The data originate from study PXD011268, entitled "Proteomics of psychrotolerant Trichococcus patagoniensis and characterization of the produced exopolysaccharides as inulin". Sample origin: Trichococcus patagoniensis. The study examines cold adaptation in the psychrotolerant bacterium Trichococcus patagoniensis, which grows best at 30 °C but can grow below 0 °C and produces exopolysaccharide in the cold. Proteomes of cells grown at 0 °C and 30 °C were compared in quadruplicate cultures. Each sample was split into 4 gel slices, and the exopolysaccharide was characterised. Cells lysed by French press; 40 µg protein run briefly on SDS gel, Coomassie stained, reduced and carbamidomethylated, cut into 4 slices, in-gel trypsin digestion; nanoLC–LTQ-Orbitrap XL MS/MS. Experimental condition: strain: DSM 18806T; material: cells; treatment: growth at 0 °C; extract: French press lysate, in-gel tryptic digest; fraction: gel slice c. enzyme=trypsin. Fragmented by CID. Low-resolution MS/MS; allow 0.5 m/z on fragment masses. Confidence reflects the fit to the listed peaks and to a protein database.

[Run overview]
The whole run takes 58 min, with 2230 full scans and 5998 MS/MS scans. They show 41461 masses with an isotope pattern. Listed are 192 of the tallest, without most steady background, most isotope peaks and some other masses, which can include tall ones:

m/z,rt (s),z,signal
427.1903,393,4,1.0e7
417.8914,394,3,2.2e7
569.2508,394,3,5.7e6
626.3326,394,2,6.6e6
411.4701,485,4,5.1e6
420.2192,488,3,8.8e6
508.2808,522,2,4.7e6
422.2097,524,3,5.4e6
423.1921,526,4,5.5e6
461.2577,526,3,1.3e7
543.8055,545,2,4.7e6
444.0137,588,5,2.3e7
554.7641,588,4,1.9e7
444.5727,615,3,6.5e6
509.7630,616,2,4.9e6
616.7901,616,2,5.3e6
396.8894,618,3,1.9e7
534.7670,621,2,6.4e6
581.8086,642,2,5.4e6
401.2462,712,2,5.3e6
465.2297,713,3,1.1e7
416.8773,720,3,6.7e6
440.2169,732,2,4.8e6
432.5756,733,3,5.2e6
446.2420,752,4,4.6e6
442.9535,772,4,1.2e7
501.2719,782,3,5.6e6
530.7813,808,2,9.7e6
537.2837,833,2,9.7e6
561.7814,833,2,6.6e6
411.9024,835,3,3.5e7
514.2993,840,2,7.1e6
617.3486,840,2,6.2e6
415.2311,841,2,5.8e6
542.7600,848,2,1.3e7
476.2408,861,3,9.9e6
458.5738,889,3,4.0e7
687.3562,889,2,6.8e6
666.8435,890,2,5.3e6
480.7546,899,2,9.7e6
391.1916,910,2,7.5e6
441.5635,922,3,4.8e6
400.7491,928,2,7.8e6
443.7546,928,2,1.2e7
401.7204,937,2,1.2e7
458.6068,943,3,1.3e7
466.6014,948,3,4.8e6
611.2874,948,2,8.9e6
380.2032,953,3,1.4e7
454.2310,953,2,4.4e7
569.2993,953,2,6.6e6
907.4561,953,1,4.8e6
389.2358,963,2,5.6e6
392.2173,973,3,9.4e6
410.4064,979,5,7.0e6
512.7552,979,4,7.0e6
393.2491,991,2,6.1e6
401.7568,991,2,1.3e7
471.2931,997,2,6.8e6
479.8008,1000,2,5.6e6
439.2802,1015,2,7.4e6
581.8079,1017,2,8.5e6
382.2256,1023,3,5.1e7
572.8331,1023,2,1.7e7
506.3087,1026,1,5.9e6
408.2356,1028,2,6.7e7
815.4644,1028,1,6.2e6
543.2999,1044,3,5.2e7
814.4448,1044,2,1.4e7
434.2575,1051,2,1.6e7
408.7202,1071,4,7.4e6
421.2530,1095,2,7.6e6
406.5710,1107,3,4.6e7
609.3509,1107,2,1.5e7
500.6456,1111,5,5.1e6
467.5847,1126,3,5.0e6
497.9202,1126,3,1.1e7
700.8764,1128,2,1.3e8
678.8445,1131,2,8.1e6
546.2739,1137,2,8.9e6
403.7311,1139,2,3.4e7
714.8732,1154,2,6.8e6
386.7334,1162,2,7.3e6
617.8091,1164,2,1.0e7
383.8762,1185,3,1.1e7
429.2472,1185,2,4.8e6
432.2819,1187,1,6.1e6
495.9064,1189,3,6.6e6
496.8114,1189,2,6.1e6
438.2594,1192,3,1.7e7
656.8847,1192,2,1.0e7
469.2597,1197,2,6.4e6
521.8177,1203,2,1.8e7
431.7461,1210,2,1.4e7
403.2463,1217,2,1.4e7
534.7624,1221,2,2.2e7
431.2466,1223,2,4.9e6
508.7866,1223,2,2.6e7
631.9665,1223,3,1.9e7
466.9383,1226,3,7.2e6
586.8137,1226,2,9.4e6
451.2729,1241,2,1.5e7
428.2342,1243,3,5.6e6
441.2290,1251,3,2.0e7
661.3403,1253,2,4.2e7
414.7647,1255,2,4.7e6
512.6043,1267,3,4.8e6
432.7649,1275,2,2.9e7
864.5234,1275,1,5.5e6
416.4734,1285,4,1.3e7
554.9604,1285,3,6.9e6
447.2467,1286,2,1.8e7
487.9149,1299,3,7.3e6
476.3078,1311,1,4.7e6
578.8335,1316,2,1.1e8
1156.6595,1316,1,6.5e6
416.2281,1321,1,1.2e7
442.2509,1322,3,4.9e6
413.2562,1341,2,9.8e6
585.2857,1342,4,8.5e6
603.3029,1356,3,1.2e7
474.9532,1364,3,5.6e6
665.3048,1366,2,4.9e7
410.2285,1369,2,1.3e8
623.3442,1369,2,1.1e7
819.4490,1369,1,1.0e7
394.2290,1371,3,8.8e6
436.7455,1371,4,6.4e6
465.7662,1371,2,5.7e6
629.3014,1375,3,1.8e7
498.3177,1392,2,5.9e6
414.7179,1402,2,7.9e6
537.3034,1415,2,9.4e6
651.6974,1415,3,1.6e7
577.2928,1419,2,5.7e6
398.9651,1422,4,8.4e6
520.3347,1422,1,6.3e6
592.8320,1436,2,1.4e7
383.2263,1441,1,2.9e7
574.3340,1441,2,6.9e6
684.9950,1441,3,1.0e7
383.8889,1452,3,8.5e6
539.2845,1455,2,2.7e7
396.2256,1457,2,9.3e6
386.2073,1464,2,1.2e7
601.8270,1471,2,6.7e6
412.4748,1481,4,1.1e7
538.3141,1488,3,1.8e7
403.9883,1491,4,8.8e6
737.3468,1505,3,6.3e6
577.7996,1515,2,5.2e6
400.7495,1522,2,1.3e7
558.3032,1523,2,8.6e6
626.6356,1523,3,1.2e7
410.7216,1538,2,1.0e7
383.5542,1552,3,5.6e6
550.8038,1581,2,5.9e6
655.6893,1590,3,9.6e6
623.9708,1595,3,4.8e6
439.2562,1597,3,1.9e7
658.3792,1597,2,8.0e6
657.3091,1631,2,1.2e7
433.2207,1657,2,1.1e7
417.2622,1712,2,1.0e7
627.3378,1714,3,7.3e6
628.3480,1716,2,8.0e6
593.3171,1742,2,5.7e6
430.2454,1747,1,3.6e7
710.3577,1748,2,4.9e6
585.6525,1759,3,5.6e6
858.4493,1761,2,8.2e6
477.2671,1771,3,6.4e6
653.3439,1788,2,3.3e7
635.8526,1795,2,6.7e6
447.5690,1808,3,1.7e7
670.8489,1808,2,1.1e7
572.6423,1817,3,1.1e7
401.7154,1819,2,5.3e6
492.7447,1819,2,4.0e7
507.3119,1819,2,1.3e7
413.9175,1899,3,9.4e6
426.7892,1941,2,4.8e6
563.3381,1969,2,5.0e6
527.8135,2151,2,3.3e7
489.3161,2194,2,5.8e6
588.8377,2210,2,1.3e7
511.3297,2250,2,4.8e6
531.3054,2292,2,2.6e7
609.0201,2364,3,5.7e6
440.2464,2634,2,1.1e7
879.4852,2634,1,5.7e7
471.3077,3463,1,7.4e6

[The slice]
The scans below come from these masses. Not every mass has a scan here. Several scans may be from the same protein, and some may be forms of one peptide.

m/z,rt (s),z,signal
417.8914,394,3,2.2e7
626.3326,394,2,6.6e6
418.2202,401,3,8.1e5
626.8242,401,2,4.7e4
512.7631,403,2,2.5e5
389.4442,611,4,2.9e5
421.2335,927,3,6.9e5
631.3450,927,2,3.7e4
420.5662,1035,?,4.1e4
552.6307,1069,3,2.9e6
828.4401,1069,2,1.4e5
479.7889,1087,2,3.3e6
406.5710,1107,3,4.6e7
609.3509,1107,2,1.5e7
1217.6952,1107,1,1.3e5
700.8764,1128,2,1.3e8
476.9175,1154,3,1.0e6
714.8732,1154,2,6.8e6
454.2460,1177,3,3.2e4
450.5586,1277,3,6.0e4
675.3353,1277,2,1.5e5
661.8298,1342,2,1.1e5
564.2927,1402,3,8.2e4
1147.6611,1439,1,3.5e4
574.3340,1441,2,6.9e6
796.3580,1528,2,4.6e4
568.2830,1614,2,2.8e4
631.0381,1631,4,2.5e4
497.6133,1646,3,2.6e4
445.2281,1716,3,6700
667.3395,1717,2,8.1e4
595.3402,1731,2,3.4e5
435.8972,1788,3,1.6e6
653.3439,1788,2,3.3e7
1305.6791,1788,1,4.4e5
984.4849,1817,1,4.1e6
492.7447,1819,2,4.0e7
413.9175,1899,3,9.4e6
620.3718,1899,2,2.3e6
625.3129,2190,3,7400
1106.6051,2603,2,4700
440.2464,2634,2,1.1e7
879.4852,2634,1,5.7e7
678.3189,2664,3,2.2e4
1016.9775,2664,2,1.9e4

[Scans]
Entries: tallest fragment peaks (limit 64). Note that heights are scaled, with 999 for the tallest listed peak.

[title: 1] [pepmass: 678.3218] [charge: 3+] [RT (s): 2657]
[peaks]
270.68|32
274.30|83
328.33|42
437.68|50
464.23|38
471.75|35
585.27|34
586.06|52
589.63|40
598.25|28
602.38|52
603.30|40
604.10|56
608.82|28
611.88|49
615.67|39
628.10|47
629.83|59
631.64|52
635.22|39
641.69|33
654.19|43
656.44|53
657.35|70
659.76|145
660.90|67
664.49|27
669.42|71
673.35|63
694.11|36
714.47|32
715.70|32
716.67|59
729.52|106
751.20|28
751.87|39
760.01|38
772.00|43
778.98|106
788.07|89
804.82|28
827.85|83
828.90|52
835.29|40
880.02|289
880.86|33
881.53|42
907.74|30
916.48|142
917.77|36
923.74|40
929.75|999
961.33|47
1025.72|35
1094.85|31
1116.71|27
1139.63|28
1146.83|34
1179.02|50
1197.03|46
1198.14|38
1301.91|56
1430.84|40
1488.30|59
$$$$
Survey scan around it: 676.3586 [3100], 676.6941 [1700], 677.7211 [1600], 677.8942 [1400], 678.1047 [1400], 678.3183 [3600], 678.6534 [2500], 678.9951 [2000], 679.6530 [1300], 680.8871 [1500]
Peak annotations:
274.30	y2 +VR
602.38	y5 +SQL
673.35	y6 +A
788.07	y13(2+)
881.53	y14(2+) +W
760.01	b13(2+)
929.75	b16(2+) +QLV
656.44	y6-NH3
Peptide call: TVAWYDNEMSYASQLVR (confident)
Protein: Glyceraldehyde-3-phosphate dehydrogenase (C8U37_105161, A0A2T5IN64)

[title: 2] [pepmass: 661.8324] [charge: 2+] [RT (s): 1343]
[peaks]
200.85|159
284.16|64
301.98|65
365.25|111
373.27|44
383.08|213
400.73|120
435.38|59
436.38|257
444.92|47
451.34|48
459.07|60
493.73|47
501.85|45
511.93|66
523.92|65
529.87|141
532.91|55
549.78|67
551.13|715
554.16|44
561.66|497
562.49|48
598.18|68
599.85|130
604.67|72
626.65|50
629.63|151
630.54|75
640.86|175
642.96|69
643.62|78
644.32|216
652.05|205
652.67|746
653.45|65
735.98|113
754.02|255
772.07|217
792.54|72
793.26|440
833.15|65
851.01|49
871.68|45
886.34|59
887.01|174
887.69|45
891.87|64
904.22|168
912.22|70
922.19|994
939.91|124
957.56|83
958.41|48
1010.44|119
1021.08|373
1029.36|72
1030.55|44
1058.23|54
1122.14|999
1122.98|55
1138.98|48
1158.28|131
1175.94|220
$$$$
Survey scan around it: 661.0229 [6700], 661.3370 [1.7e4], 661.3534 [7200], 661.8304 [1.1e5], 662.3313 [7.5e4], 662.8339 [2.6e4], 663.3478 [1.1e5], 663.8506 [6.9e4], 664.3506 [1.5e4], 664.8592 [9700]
Peak annotations:
551.13	y5
793.26	y7 +EI
922.19	y8 +E
1021.08	y9 +V
1122.14	y10 +T
561.66	y10(2+)
200.85	b2 +TV
301.98	b3 +T
529.87	b5 +VE
772.07	b7 +EI
887.01	b8 +N(deam)
1029.36	b10 +AA
532.91	y5-H2O
904.22	y8-H2O
383.08	b4-H2O
511.93	b5-H2O
640.86	b6-H2O
754.02	b7-H2O
1158.28	b11-H2O
652.67	precursor-H2O(2+)
1030.55	b10 isotope
1122.98	y10 isotope
Peptide call: TVTVEEIN(deam)AAM(ox)K (confident)
Protein: Glyceraldehyde-3-phosphate dehydrogenase (C8U37_105161, A0A2T5IN64)

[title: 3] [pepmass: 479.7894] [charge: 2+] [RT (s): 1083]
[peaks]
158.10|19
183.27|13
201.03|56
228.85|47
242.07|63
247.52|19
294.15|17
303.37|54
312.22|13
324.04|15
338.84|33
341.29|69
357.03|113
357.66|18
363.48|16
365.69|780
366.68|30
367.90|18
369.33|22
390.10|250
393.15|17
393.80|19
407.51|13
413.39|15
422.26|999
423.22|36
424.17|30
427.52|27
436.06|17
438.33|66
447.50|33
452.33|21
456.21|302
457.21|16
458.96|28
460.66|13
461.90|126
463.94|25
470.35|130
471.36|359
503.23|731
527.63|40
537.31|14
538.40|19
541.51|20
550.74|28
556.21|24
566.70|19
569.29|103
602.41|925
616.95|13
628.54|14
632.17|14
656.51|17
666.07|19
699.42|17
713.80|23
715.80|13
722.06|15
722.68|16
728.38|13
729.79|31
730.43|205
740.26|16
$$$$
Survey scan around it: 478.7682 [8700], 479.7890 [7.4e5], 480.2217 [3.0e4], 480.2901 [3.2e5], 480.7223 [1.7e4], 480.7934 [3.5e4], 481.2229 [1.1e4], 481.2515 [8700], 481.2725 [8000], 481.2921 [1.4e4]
Peak annotations:
390.10	y3 +SQR
503.23	y4 +L
602.41	y5 +V
730.43	y6 +K
365.69	y6(2+)
422.26	y7(2+) +I
357.03	b3 +DIK
456.21	b4 +V
569.29	b5 +L
438.33	b4-H2O
201.03	a2
457.21	b4 isotope
Peptide call: DIKVLSQR (confident)
Protein: Glyceraldehyde-3-phosphate dehydrogenase (C8U37_105161, A0A2T5IN64)

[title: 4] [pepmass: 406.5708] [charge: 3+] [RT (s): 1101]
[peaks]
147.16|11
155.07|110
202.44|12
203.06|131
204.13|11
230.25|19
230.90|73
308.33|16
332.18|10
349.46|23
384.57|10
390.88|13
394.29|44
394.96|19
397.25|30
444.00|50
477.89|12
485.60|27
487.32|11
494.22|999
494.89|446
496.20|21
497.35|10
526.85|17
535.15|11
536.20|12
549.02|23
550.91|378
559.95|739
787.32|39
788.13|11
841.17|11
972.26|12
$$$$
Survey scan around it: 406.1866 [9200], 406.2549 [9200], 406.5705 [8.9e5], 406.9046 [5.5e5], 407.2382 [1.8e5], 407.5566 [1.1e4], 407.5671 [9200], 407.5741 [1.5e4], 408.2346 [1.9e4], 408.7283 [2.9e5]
Peak annotations:
787.32	y7
394.29	y7(2+)
444.00	y8(2+) +V
494.22	y9(2+) +T
559.95	y10(2+) +M
230.90	b2 +VM
550.91	y10-H2O(2+)
203.06	a2
788.13	y7 isotope
Peptide call: VMTVGDKQLVK (confident)
Protein: Glyceraldehyde-3-phosphate dehydrogenase (C8U37_105161, A0A2T5IN64)

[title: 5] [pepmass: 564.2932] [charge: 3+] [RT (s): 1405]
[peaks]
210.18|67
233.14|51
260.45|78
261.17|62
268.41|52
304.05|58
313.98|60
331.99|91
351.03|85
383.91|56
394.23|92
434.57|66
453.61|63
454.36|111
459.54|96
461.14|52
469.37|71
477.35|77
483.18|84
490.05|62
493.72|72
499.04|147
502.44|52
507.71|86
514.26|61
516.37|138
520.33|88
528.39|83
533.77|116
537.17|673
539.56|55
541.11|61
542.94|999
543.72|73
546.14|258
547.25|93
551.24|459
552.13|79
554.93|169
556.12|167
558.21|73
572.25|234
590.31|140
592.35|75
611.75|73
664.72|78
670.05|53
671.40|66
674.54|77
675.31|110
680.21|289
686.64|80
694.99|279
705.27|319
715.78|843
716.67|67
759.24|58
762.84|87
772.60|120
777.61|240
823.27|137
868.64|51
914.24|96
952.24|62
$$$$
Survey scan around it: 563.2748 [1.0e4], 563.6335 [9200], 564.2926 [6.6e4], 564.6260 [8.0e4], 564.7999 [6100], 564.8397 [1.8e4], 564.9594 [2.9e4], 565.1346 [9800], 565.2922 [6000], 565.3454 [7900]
Peak annotations:
461.14	y4
590.31	y5 +T(fo)
705.27	y6 +D
434.57	y7(2+) +Y
499.04	y8(2+) +K
611.75	y10(2+) +LL
680.21	y11(2+) +H
715.78	y12(2+) +A
772.60	y13(2+) +L
261.17	b2 +M(ox)L
331.99	b3 +A
823.27	b7
493.72	b8(2+) +Y
551.24	b9(2+) +D
546.14	y9-H2O(2+)
313.98	b3-H2O
304.05	a3
Peptide call: M(ox)LAHLLKYDT(fo)TQGR (leaning); M(ox)LAHLLKYDTT(fo)QGR (doubtful)
The doubt is over which residue is modified.
Protein: Glyceraldehyde-3-phosphate dehydrogenase (C8U37_105161, A0A2T5IN64)

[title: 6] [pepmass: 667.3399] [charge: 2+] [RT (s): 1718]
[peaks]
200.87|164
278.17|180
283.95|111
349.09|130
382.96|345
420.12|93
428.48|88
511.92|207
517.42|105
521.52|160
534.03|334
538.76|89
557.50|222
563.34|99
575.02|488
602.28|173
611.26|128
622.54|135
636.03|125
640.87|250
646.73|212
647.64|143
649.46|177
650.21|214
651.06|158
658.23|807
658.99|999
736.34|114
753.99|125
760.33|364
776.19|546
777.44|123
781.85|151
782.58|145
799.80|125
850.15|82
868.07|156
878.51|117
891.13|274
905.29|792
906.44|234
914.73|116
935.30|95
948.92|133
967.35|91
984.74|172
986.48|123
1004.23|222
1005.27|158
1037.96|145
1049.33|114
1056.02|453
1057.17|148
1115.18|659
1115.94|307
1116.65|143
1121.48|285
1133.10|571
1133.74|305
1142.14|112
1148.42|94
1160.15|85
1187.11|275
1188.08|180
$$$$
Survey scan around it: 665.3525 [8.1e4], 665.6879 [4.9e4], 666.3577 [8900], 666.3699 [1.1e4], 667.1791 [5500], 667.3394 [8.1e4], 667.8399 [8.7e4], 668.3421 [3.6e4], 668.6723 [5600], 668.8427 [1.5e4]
Peak annotations:
278.17	y2 +MK
349.09	y3 +A
420.12	y4 +A
534.03	y5 +N
776.19	y7 +EI
905.29	y8 +E
1004.23	y9 +V
1133.10	y10 +T(fo)
200.87	b2 +TV
967.35	b9-H2O
658.23	precursor-H2O(2+)
658.99	precursor-NH3(2+)
906.44	y8 isotope
1005.27	y9 isotope
Peptide call: TVT(fo)VEEINAAMK (fairly confident)
Protein: Glyceraldehyde-3-phosphate dehydrogenase (C8U37_105161, A0A2T5IN64)

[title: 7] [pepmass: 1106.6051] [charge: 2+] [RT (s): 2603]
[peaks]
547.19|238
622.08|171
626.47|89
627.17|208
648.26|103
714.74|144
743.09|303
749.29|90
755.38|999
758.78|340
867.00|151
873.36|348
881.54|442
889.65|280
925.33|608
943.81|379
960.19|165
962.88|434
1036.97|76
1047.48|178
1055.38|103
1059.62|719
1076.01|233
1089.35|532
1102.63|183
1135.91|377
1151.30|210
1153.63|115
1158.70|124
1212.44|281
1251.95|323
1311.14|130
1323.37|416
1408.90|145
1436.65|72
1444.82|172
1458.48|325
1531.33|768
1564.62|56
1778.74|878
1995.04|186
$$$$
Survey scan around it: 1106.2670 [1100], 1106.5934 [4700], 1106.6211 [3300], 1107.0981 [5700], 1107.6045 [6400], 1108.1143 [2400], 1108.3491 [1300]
Peak annotations:
547.19	y5
960.19	y9
1059.62	y10 +V
1158.70	y11 +V
626.47	b5
755.38	b6 +E
925.33	b8 +GI
1153.63	b10 +EV
627.17	b11(2+) +V
1436.65	b13 +AI
1778.74	b16 +NDL
1995.04	b18 +TD
Peptide call: RIQEVEGIEVVAINDLTDAK (confident)
Protein: Glyceraldehyde-3-phosphate dehydrogenase (C8U37_105161, A0A2T5IN64)

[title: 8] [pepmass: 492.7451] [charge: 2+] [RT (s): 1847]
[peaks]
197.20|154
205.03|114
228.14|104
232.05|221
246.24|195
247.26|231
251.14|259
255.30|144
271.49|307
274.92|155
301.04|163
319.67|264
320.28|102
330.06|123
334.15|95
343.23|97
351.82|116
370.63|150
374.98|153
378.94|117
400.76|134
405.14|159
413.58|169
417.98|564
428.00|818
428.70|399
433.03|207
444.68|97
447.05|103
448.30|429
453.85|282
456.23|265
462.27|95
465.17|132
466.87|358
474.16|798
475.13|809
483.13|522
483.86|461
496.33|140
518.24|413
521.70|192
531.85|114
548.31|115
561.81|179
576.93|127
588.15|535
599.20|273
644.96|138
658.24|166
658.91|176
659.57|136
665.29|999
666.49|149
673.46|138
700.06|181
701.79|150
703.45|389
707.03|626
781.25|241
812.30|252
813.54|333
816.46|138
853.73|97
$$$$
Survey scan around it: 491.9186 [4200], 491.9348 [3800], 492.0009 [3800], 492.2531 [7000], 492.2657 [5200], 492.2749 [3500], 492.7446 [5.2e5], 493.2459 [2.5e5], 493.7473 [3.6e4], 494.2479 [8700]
Peak annotations:
518.24	y5
665.29	y6 +F
812.30	y7 +F
781.25	b7
301.04	y3-NH3
483.86	precursor-H2O(2+)
Peptide call: DGFFTVNGK (fairly confident)
Protein: Glyceraldehyde-3-phosphate dehydrogenase (C8U37_105161, A0A2T5IN64)

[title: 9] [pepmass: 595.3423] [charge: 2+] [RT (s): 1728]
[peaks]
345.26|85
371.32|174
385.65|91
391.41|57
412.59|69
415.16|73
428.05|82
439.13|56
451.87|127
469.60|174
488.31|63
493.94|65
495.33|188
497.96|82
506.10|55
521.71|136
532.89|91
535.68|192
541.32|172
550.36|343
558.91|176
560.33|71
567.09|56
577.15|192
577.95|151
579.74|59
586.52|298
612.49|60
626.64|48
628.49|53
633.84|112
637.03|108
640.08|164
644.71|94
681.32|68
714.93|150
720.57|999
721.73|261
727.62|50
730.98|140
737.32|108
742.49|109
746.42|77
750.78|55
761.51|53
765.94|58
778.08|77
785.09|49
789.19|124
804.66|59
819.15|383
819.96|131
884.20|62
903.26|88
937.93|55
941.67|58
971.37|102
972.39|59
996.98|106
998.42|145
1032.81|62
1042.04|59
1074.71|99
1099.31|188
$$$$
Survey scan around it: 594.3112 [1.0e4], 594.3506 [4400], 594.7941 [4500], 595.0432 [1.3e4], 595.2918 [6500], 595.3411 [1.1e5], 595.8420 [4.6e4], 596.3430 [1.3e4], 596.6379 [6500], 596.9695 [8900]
Peak annotations:
550.36	y5
720.57	y7 +GI
819.15	y8 +V
371.32	b3 +(ac)-TVK
941.67	b9-NH3
612.49	a6
586.52	precursor-H2O(2+)
721.73	y7 isotope
819.96	y8 isotope
Peptide call: (ac)-TVKVGINGFGR (tentative); TVK(ac)VGINGFGR (doubtful)
The doubt is over which residue is modified.
Protein: Glyceraldehyde-3-phosphate dehydrogenase (C8U37_105161, A0A2T5IN64), if the peptide is right

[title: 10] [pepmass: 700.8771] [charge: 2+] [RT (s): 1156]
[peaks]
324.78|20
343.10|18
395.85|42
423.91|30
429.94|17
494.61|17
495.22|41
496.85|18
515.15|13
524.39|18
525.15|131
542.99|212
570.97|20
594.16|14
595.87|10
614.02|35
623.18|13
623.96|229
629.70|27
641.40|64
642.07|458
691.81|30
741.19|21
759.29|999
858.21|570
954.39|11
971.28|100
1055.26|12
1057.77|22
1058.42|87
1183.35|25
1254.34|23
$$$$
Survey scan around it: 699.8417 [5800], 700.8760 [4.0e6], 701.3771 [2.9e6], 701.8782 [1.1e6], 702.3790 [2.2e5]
Peak annotations:
759.29	y8
858.21	y9 +V
971.28	y10 +I
1058.42	y11 +S
629.70	y13(2+) +AE
542.99	b6
642.07	b7 +V
1055.26	b11
1183.35	b13 +GA
1254.34	b14 +A
741.19	y8-H2O
324.78	b4-H2O
525.15	b6-H2O
623.96	b7-H2O
691.81	precursor-H2O(2+)
Peptide call: AAAESIVPNTTGAAK (confident)
Protein: Glyceraldehyde-3-phosphate dehydrogenase (C8U37_105161, A0A2T5IN64)

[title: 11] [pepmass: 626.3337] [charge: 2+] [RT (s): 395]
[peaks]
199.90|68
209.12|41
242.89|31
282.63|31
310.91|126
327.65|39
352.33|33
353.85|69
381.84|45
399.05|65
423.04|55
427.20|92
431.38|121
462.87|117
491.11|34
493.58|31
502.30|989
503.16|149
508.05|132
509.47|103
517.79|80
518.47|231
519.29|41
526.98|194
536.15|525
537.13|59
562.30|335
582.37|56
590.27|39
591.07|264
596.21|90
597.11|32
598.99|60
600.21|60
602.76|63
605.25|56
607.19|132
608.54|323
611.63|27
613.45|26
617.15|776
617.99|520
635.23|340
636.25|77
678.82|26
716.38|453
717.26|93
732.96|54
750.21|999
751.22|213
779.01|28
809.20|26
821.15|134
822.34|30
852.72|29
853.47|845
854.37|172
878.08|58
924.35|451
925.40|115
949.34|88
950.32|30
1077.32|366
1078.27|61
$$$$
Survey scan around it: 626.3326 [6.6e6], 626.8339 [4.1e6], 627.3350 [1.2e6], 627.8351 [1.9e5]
Peak annotations:
431.38	y4
502.30	y5 +A
716.38	y7 +VD
853.47	y8 +H
427.20	y8(2+)
924.35	y9 +A
462.87	y9(2+)
526.98	y10(2+) +Q
562.30	y11(2+) +A
591.07	y12(2+) +G
199.90	b3 +AGA
399.05	b5 +QA
536.15	b6 +H
635.23	b7 +V
750.21	b8 +D
821.15	b9 +A
949.34	b11 +GA
1077.32	b12 +K
600.21	y6-NH3
310.91	b4-NH3
607.19	a7
503.16	y5 isotope
537.13	b6 isotope
636.25	b7 isotope
717.26	y7 isotope
751.22	b8 isotope
822.34	b9 isotope
854.37	y8 isotope
925.40	y9 isotope
950.32	b11 isotope
1078.27	b12 isotope
Peptide call: AGAQAHVDAGAKR (confident)
Protein: Glyceraldehyde-3-phosphate dehydrogenase (C8U37_105161, A0A2T5IN64)

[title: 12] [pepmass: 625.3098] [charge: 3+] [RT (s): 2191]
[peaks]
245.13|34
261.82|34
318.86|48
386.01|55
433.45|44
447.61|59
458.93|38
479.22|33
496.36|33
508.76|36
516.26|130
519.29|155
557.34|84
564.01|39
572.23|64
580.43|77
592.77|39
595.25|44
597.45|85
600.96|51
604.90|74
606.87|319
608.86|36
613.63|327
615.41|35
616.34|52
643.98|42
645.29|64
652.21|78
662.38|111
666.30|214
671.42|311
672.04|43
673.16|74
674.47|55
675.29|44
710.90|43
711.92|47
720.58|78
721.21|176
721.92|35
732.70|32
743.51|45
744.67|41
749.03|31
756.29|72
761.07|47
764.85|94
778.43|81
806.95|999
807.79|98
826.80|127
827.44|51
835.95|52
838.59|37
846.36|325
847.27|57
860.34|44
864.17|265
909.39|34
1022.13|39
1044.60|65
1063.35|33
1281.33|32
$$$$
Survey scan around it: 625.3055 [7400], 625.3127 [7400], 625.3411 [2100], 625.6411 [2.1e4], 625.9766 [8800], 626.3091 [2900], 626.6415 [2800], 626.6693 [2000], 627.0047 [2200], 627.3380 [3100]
Peak annotations:
519.29	y5
666.30	y6 +F
557.34	y10(2+)
606.87	y11(2+) +V
671.42	y12(2+) +E
721.21	y13(2+) +V
806.95	y15(2+) +GD
864.17	y16(2+) +N
662.38	b6
604.90	b11(2+)
835.95	b15(2+)
245.13	b2-NH3
516.26	b5-NH3
645.29	b6-NH3
826.80	b15-H2O(2+)
778.43	y14(2+) or b14(2+)
Peptide call: FNGDVEVKDGFFTVN(deam)GK (fairly confident)
Protein: Glyceraldehyde-3-phosphate dehydrogenase (C8U37_105161, A0A2T5IN64)

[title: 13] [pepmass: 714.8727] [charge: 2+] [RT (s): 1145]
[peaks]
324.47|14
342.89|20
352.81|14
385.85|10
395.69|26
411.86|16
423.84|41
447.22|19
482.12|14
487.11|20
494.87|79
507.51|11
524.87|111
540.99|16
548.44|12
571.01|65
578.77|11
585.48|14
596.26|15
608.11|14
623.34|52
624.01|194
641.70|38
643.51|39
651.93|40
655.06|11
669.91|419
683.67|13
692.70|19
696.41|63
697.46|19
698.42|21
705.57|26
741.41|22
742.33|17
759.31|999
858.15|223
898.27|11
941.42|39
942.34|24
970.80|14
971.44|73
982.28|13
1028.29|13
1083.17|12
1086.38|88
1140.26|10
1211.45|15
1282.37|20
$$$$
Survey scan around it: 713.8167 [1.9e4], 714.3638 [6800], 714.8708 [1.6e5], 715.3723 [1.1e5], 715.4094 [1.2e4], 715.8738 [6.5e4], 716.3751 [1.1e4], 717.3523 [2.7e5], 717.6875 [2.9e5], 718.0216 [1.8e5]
Relative to scan 10, the neutral mass is about 27.99 Da heavier. Recurring here: scan 10's y8, y9 and y10. Moved by the same mass, divided by the ion's charge: scan 10's b6 to 571.01, b7 to 669.91, y11 to 1086.38, y13(2+) to 643.51.
Peak annotations:
759.31	y8
858.15	y9 +V
971.44	y10 +I
1086.38	y11 +S(fo)
643.51	y13(2+) +AE
571.01	b6
669.91	b7 +V
651.93	b7-H2O
705.57	precursor-H2O(2+)
Peptide call: AAAES(fo)IVPNTTGAAK (fairly confident)
Protein: Glyceraldehyde-3-phosphate dehydrogenase (C8U37_105161, A0A2T5IN64)

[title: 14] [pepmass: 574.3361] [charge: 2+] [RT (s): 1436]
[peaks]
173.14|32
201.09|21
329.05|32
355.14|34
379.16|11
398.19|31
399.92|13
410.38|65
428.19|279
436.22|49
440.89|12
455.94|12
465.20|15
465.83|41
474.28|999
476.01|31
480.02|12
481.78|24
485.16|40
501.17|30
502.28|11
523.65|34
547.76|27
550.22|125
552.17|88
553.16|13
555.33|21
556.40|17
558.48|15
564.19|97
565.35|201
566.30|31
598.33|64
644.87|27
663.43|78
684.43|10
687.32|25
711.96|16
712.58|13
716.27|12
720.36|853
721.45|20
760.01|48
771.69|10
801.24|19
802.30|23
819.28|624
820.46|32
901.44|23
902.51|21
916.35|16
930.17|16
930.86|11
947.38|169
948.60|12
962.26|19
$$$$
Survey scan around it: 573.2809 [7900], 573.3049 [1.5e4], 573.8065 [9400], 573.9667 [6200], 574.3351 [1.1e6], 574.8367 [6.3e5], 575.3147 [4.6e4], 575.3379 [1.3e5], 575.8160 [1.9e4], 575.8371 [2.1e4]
Peak annotations:
436.22	y4
550.22	y5 +N
663.43	y6 +I
720.36	y7 +G
819.28	y8 +V
947.38	y9 +K
474.28	y9(2+)
201.09	b2 +TV
329.05	b3 +K
428.19	b4 +V
485.16	b5 +G
598.33	b6 +I
802.30	y8-NH3
173.14	a2
565.35	precursor-H2O(2+)
721.45	y7 isotope
820.46	y8 isotope
Peptide call: TVKVGINGFGR (confident)
Protein: Glyceraldehyde-3-phosphate dehydrogenase (C8U37_105161, A0A2T5IN64)

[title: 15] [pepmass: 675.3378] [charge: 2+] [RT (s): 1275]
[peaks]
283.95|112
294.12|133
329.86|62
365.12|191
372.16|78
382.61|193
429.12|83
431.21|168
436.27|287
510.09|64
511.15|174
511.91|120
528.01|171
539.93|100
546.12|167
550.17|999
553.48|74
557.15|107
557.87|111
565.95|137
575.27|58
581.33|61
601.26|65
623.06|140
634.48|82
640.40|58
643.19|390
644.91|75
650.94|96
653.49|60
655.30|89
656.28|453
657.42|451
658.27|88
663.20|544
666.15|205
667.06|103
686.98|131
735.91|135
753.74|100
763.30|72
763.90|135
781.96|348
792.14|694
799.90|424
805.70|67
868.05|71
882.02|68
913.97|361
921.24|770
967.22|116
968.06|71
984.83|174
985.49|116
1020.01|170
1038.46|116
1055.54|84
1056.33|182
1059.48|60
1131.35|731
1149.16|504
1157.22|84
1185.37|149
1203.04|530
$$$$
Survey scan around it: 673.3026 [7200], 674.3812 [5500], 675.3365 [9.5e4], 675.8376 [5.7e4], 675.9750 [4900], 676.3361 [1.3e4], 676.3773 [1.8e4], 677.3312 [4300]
Relative to scan 6, the neutral mass is about 16.00 Da heavier. Moved by the same mass: scan 6's y2 to 294.12, y3 to 365.12, y4 to 436.27, y5 to 550.17, y7 to 792.14.
Peak annotations:
294.12	y2 +M(ox)K
365.12	y3 +A
436.27	y4 +A
550.17	y5 +N
663.20	y6 +I
792.14	y7 +E
921.24	y8 +E
1149.16	y10 +T(fo)V
575.27	y10(2+)
329.86	b3 +TVT(fo)
429.12	b4 +V
557.87	b5 +E
686.98	b6 +E
985.49	b9 +INA
1056.33	b10 +A
539.93	b5-H2O
967.22	b9-H2O
1038.46	b10-H2O
1185.37	b11-H2O
666.15	precursor-H2O(2+)
968.06	b9-H2O isotope
Peptide call: TVT(fo)VEEINAAM(ox)K (fairly confident)
Protein: Glyceraldehyde-3-phosphate dehydrogenase (C8U37_105161, A0A2T5IN64)

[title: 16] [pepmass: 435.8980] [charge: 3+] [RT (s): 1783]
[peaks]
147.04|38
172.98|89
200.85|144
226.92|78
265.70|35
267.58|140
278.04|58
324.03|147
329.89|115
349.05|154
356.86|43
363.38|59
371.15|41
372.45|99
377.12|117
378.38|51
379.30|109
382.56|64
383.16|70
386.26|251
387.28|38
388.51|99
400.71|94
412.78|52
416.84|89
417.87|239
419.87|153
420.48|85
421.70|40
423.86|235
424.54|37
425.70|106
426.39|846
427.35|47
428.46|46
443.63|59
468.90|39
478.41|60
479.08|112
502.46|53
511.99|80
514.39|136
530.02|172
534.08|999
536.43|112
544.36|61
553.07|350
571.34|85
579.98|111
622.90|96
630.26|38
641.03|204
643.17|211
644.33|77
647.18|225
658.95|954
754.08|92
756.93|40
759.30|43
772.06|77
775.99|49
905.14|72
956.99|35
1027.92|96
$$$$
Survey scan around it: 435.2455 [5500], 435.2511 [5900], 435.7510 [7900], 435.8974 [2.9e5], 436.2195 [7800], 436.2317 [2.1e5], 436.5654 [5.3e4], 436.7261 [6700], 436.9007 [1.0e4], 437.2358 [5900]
Compared with scan 6, the neutral mass is about 27.99 Da lighter. The peaks in common include scan 6's b2, y2, y3, y4, y5, y7 and y8.
Peak annotations:
147.04	y1 +K
278.04	y2 +M
349.05	y3 +A
419.87	y4 +A
534.08	y5 +N
267.58	y5(2+)
647.18	y6 +I
324.03	y6(2+)
775.99	y7 +E
388.51	y7(2+)
905.14	y8 +E
502.46	y9(2+) +V
553.07	y10(2+) +T
200.85	b2 +TV
530.02	b5 +TVE
658.95	b6 +E
329.89	b6(2+)
772.06	b7 +I
443.63	b8(2+) +N
479.08	b9(2+) +A
514.39	b10(2+) +A
579.98	b11(2+) +M
511.99	b5-H2O
641.03	b6-H2O
754.08	b7-H2O
571.34	b11-H2O(2+)
172.98	a2
Peptide call: TVTVEEINAAMK (confident)
Protein: Glyceraldehyde-3-phosphate dehydrogenase (C8U37_105161, A0A2T5IN64)

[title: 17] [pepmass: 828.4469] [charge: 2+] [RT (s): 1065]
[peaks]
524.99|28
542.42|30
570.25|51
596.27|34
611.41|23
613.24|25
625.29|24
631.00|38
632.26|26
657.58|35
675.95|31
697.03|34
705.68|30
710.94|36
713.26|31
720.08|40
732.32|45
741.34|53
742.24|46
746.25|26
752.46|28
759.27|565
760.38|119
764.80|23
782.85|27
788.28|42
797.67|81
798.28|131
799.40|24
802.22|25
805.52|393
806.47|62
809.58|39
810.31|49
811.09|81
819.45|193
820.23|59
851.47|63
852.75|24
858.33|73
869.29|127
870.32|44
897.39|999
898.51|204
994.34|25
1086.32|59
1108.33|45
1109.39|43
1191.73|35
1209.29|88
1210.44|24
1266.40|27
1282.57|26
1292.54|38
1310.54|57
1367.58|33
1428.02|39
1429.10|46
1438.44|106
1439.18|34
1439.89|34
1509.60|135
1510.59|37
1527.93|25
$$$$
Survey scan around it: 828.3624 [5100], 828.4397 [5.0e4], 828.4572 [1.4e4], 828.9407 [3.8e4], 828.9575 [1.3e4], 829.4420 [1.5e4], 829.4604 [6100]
Against scan 13, the neutral mass is about 227.15 Da heavier. Recurring here: scan 13's y8 and y9. Shifted by that mass: that scan's b6 to 798.28 (b8 here), b7 to 897.39 (b9 here).
Peak annotations:
759.27	y8
858.33	y9 +V
570.25	b6
798.28	b8 +S(fo)I
897.39	b9 +V
994.34	b10 +P
1310.54	b13 +NTT
1367.58	b14 +G
1438.44	b15 +A
1509.60	b16 +A
741.34	y8-H2O
1292.54	b13-H2O
869.29	a9
1282.57	a13
819.45	precursor-H2O(2+)
760.38	y8 isotope
799.40	b8 isotope
898.51	b9 isotope
1510.59	b16 isotope
Peptide call: ARAAAES(fo)IVPNTTGAAK (fairly confident)
Protein: Glyceraldehyde-3-phosphate dehydrogenase (C8U37_105161, A0A2T5IN64)

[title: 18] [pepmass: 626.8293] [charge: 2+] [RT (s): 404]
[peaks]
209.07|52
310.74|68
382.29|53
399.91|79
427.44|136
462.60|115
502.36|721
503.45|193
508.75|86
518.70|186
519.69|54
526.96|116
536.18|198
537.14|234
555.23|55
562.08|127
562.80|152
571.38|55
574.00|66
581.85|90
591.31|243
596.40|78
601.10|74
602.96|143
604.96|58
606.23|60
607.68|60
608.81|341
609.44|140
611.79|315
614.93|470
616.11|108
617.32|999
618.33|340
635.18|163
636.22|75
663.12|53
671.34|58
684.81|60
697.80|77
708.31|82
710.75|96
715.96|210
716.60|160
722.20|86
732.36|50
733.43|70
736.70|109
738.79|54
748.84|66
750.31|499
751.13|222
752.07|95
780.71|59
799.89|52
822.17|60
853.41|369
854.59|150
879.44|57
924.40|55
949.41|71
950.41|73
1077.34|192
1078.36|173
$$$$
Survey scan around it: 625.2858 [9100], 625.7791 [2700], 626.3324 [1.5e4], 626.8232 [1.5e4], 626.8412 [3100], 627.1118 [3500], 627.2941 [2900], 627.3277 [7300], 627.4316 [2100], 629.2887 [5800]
Compared with scan 11, the neutral mass is about 0.99 Da heavier. Recurring here: that scan's y5, y8, y8(2+), y9, y9(2+) and y12(2+).
Peak annotations:
502.36	y5
617.32	y6 +D
853.41	y8 +HV
427.44	y8(2+)
924.40	y9 +A
462.60	y9(2+)
562.80	y11(2+) +AQ(deam)
591.31	y12(2+) +G
537.14	b6
822.17	b9 +VDA
879.44	b10 +G
950.41	b11 +A
382.29	b5-H2O
733.43	b8-H2O
503.45	y5 isotope
618.33	y6 isotope
854.59	y8 isotope
Peptide call: AGAQ(deam)AHVDAGAKR (fairly confident)
Protein: Glyceraldehyde-3-phosphate dehydrogenase (C8U37_105161, A0A2T5IN64)

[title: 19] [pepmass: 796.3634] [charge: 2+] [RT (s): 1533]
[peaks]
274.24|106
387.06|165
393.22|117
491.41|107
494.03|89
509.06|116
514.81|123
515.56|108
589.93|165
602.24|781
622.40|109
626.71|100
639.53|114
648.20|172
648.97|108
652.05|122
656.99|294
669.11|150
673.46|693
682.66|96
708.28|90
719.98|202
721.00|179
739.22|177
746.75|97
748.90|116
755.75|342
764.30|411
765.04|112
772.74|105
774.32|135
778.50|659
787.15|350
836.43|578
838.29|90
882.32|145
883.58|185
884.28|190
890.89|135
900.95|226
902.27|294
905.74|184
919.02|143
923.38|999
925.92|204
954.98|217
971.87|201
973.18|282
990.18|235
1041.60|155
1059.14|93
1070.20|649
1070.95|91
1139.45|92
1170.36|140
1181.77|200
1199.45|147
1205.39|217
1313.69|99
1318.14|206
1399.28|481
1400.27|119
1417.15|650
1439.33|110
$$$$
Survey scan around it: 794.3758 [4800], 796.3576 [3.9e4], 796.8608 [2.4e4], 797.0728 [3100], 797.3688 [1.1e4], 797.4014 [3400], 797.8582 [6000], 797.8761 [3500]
Compared with scan 1, the neutral mass is about 441.23 Da lighter. Recurring here: that scan's y2, y5 and y6.
Peak annotations:
274.24	y2 +VR
387.06	y3 +L
602.24	y5 +SQ
673.46	y6 +A
836.43	y7 +Y
923.38	y8 +S
1070.20	y9 +M(ox)
1199.45	y10 +E
1313.69	y11 +N
393.22	b3 +YDN
669.11	b5 +EM(ox)
919.02	b7 +SY
990.18	b8 +A
1205.39	b10 +SQ
652.05	b5-NH3
739.22	b6-NH3
902.27	b7-NH3
973.18	b8-NH3
1059.14	b9-H2O
494.03	a4
787.15	precursor-H2O(2+)
Peptide call: YDNEM(ox)SYASQLVR (confident)
Protein: Glyceraldehyde-3-phosphate dehydrogenase (C8U37_105161, A0A2T5IN64)

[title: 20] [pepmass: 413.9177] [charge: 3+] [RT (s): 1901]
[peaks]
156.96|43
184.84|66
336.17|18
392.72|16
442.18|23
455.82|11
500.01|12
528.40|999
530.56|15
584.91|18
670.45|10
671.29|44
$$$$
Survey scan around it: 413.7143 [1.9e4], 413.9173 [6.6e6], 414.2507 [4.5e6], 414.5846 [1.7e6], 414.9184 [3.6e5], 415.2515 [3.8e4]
Peak annotations:
671.29	y6
442.18	y8(2+) +VL
528.40	y10(2+) +GD
184.84	b2 +AI
156.96	a2
Peptide call: AIGDVLPELKGK (confident)
Protein: Glyceraldehyde-3-phosphate dehydrogenase (C8U37_105161, A0A2T5IN64)

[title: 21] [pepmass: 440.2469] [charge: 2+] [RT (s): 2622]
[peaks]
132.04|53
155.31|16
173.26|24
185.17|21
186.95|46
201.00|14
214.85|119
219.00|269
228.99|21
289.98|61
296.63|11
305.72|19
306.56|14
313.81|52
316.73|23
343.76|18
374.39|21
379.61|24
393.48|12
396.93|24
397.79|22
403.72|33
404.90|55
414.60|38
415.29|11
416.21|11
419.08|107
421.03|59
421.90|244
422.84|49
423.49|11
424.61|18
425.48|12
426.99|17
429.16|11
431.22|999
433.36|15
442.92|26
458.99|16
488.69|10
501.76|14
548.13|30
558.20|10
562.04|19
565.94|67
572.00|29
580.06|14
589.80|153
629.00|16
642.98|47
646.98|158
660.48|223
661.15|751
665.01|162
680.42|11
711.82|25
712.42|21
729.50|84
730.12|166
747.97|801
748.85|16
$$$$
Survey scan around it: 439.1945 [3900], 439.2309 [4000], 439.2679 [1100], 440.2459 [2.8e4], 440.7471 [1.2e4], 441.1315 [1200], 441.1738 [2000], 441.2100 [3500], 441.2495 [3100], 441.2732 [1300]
Peak annotations:
132.04	y1 +L
219.00	y2 +S
289.98	y3 +A
565.94	y5 +EF
665.01	y6 +V
214.85	b2 +TL
313.81	b3 +V
442.92	b4 +E
661.15	b6 +FA
747.97	b7 +S
419.08	y4-H2O
548.13	y5-H2O
646.98	y6-H2O
572.00	b5-H2O
642.98	b6-H2O
730.12	b7-H2O
186.95	a2
431.22	precursor-H2O(2+)
748.85	b7 isotope
Peptide call: TLVEFASL (confident)
Protein: Glyceraldehyde-3-phosphate dehydrogenase (C8U37_105161, A0A2T5IN64)

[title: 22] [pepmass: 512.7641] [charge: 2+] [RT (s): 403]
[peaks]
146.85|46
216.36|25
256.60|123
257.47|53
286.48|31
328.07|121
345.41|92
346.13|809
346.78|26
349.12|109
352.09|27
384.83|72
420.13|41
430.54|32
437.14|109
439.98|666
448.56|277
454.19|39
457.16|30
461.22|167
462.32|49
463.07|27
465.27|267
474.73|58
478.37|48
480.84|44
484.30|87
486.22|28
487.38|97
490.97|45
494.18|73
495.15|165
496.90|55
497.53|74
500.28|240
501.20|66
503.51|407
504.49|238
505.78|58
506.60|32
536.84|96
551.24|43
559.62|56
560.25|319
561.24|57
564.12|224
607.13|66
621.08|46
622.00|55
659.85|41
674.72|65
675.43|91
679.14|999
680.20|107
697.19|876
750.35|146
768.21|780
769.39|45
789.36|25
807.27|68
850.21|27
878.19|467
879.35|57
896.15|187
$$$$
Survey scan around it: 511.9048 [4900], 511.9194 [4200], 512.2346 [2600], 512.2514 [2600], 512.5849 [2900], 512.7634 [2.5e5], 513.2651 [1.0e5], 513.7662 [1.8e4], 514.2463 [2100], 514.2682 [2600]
Against scan 11, this peptide measures about 227.14 Da lighter. Moved by the same mass, divided by the ion's charge: scan 11's y9 to 697.19 (y7 here), y9(2+) to 349.12 (y7(2+) here), y11(2+) to 448.56 (y9(2+) here).
Peak annotations:
146.85	y1 +K
346.13	y4 +AGA
461.22	y5 +D
560.25	y6 +V
697.19	y7 +H
349.12	y7(2+)
768.21	y8 +A
896.15	y9 +Q
448.56	y9(2+)
484.30	y10(2+) +A
328.07	b4
465.27	b5 +H
564.12	b6 +V
679.14	b7 +D
807.27	b9 +AG
878.19	b10 +A
789.36	b9-H2O
437.14	a5
439.98	b10(2+) or y9-H2O(2+)
750.35	b8 or y8-H2O
503.51	precursor-H2O(2+)
462.32	y5 isotope
561.24	y6 isotope
680.20	b7 isotope
769.39	y8 isotope
Peptide call: GAQAHVDAGAK (confident)
Protein: Glyceraldehyde-3-phosphate dehydrogenase (C8U37_105161, A0A2T5IN64)

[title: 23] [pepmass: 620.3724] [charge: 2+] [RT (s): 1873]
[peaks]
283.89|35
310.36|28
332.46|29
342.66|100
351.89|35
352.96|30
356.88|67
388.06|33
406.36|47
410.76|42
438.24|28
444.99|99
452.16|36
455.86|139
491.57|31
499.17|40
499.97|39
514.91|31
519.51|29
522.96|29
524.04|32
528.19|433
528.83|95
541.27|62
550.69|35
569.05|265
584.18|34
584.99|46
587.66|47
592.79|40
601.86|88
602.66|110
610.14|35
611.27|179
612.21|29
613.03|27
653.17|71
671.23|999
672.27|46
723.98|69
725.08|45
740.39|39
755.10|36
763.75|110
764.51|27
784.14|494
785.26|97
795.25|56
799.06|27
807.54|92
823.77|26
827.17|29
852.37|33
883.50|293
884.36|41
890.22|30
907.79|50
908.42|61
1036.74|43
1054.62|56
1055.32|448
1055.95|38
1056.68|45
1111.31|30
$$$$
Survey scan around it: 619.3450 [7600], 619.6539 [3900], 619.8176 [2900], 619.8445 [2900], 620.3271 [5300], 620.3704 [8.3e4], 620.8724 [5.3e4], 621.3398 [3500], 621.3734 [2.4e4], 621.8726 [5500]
Peak annotations:
444.99	y4
671.23	y6 +PE
784.14	y7 +L
883.50	y8 +V
1055.32	y10 +GD
528.19	y10(2+)
356.88	b4
455.86	b5 +V
569.05	b6 +L
795.25	b8 +PE
908.42	b9 +L
653.17	y6-H2O
890.22	b9-H2O
611.27	precursor-H2O(2+)
672.27	y6 isotope
785.26	y7 isotope
884.36	y8 isotope
Peptide call: AIGDVLPELKGK (confident)
Protein: Glyceraldehyde-3-phosphate dehydrogenase (C8U37_105161, A0A2T5IN64)

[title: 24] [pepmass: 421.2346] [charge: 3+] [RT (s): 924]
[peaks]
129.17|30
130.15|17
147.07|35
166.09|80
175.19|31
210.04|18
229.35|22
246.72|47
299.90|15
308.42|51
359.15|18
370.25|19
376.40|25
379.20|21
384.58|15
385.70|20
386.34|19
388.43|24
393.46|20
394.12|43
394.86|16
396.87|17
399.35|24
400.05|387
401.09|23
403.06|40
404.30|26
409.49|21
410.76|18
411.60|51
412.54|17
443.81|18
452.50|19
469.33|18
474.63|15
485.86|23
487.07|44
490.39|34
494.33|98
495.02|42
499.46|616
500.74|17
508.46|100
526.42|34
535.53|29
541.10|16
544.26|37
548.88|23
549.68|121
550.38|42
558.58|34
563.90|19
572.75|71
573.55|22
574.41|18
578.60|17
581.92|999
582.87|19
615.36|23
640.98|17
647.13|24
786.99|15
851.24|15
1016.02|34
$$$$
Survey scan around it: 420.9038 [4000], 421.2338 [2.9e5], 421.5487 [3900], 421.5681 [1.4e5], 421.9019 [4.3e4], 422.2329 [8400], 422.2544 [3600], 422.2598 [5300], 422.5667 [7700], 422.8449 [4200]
Peak annotations:
147.07	y1 +K
487.07	y4 +QLV
615.36	y5 +K
394.12	y7(2+) +GD
581.92	y10(2+) +M(ox)T(fo)V
246.72	b2 +VM(ox)
647.13	b6
499.46	b9-H2O(2+) or y9-H2O(2+)
508.46	b9(2+) or y9(2+)
549.68	b10-NH3(2+) or b10-H2O(2+)
Peptide call: VM(ox)T(fo)VGDKQLVK (fairly confident)
Protein: Glyceraldehyde-3-phosphate dehydrogenase (C8U37_105161, A0A2T5IN64)

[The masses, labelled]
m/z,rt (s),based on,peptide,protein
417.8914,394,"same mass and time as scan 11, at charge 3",AGAQAHVDAGAKR,Glyceraldehyde-3-phosphate dehydrogenase (A0A2T5IN64)
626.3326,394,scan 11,AGAQAHVDAGAKR,Glyceraldehyde-3-phosphate dehydrogenase (A0A2T5IN64)
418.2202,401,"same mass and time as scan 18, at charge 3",AGAQ(deam)AHVDAGAKR,Glyceraldehyde-3-phosphate dehydrogenase (A0A2T5IN64)
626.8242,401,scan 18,AGAQ(deam)AHVDAGAKR,Glyceraldehyde-3-phosphate dehydrogenase (A0A2T5IN64)
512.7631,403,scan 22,GAQAHVDAGAK,Glyceraldehyde-3-phosphate dehydrogenase (A0A2T5IN64)
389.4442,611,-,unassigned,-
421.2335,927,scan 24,VM(ox)T(fo)VGDKQLVK,Glyceraldehyde-3-phosphate dehydrogenase (A0A2T5IN64)
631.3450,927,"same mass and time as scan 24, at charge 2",VM(ox)T(fo)VGDKQLVK,Glyceraldehyde-3-phosphate dehydrogenase (A0A2T5IN64)
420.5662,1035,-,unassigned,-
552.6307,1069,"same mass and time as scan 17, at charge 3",ARAAAES(fo)IVPNTTGAAK,Glyceraldehyde-3-phosphate dehydrogenase (A0A2T5IN64)
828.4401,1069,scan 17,ARAAAES(fo)IVPNTTGAAK,Glyceraldehyde-3-phosphate dehydrogenase (A0A2T5IN64)
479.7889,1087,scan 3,DIKVLSQR,Glyceraldehyde-3-phosphate dehydrogenase (A0A2T5IN64)
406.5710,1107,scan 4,VMTVGDKQLVK,Glyceraldehyde-3-phosphate dehydrogenase (A0A2T5IN64)
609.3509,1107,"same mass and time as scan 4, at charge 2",VMTVGDKQLVK,Glyceraldehyde-3-phosphate dehydrogenase (A0A2T5IN64)
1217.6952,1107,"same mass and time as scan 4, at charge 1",VMTVGDKQLVK,Glyceraldehyde-3-phosphate dehydrogenase (A0A2T5IN64)
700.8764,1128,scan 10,AAAESIVPNTTGAAK,Glyceraldehyde-3-phosphate dehydrogenase (A0A2T5IN64)
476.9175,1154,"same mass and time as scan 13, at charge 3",AAAES(fo)IVPNTTGAAK,Glyceraldehyde-3-phosphate dehydrogenase (A0A2T5IN64)
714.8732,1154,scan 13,AAAES(fo)IVPNTTGAAK,Glyceraldehyde-3-phosphate dehydrogenase (A0A2T5IN64)
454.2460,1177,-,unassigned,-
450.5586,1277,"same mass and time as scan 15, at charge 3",TVT(fo)VEEINAAM(ox)K,Glyceraldehyde-3-phosphate dehydrogenase (A0A2T5IN64)
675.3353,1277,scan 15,TVT(fo)VEEINAAM(ox)K,Glyceraldehyde-3-phosphate dehydrogenase (A0A2T5IN64)
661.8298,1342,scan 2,TVTVEEIN(deam)AAM(ox)K,Glyceraldehyde-3-phosphate dehydrogenase (A0A2T5IN64)
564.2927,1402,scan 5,M(ox)LAHLLKYDT(fo)TQGR (site uncertain),Glyceraldehyde-3-phosphate dehydrogenase (A0A2T5IN64)
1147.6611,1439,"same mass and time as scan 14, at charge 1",TVKVGINGFGR,Glyceraldehyde-3-phosphate dehydrogenase (A0A2T5IN64)
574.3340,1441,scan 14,TVKVGINGFGR,Glyceraldehyde-3-phosphate dehydrogenase (A0A2T5IN64)
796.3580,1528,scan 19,YDNEM(ox)SYASQLVR,Glyceraldehyde-3-phosphate dehydrogenase (A0A2T5IN64)
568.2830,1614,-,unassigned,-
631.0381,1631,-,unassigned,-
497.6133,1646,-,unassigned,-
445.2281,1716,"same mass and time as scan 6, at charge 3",TVT(fo)VEEINAAMK,Glyceraldehyde-3-phosphate dehydrogenase (A0A2T5IN64)
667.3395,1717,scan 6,TVT(fo)VEEINAAMK,Glyceraldehyde-3-phosphate dehydrogenase (A0A2T5IN64)
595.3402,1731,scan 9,(ac)-TVKVGINGFGR (uncertain),"Glyceraldehyde-3-phosphate dehydrogenase (A0A2T5IN64), if the peptide is right"
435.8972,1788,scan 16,TVTVEEINAAMK,Glyceraldehyde-3-phosphate dehydrogenase (A0A2T5IN64)
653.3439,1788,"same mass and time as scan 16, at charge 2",TVTVEEINAAMK,Glyceraldehyde-3-phosphate dehydrogenase (A0A2T5IN64)
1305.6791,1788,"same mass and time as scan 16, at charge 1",TVTVEEINAAMK,Glyceraldehyde-3-phosphate dehydrogenase (A0A2T5IN64)
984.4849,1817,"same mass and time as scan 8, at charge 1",DGFFTVNGK,Glyceraldehyde-3-phosphate dehydrogenase (A0A2T5IN64)
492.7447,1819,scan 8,DGFFTVNGK,Glyceraldehyde-3-phosphate dehydrogenase (A0A2T5IN64)
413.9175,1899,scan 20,AIGDVLPELKGK,Glyceraldehyde-3-phosphate dehydrogenase (A0A2T5IN64)
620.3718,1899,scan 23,AIGDVLPELKGK,Glyceraldehyde-3-phosphate dehydrogenase (A0A2T5IN64)
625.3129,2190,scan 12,FNGDVEVKDGFFTVN(deam)GK,Glyceraldehyde-3-phosphate dehydrogenase (A0A2T5IN64)
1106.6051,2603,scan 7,RIQEVEGIEVVAINDLTDAK,Glyceraldehyde-3-phosphate dehydrogenase (A0A2T5IN64)
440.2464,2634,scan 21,TLVEFASL,Glyceraldehyde-3-phosphate dehydrogenase (A0A2T5IN64)
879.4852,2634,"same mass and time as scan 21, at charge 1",TLVEFASL,Glyceraldehyde-3-phosphate dehydrogenase (A0A2T5IN64)
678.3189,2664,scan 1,TVAWYDNEMSYASQLVR,Glyceraldehyde-3-phosphate dehydrogenase (A0A2T5IN64)
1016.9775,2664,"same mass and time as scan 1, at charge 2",TVAWYDNEMSYASQLVR,Glyceraldehyde-3-phosphate dehydrogenase (A0A2T5IN64)

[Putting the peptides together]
- Scans 1, 2, 3, 4, 5, 6, 7, 8, 10, 11, 12, 13, 14, 15, 16, 17, 18, 19, 20, 21, 22, 23 and 24: 16 peptides of Glyceraldehyde-3-phosphate dehydrogenase (C8U37_105161, A0A2T5IN64). These scans cover residues 2-12, 20-78, 104-116, 199-227, 252-263 and 298-333 of its 333 residues. Scan 9 may belong here too.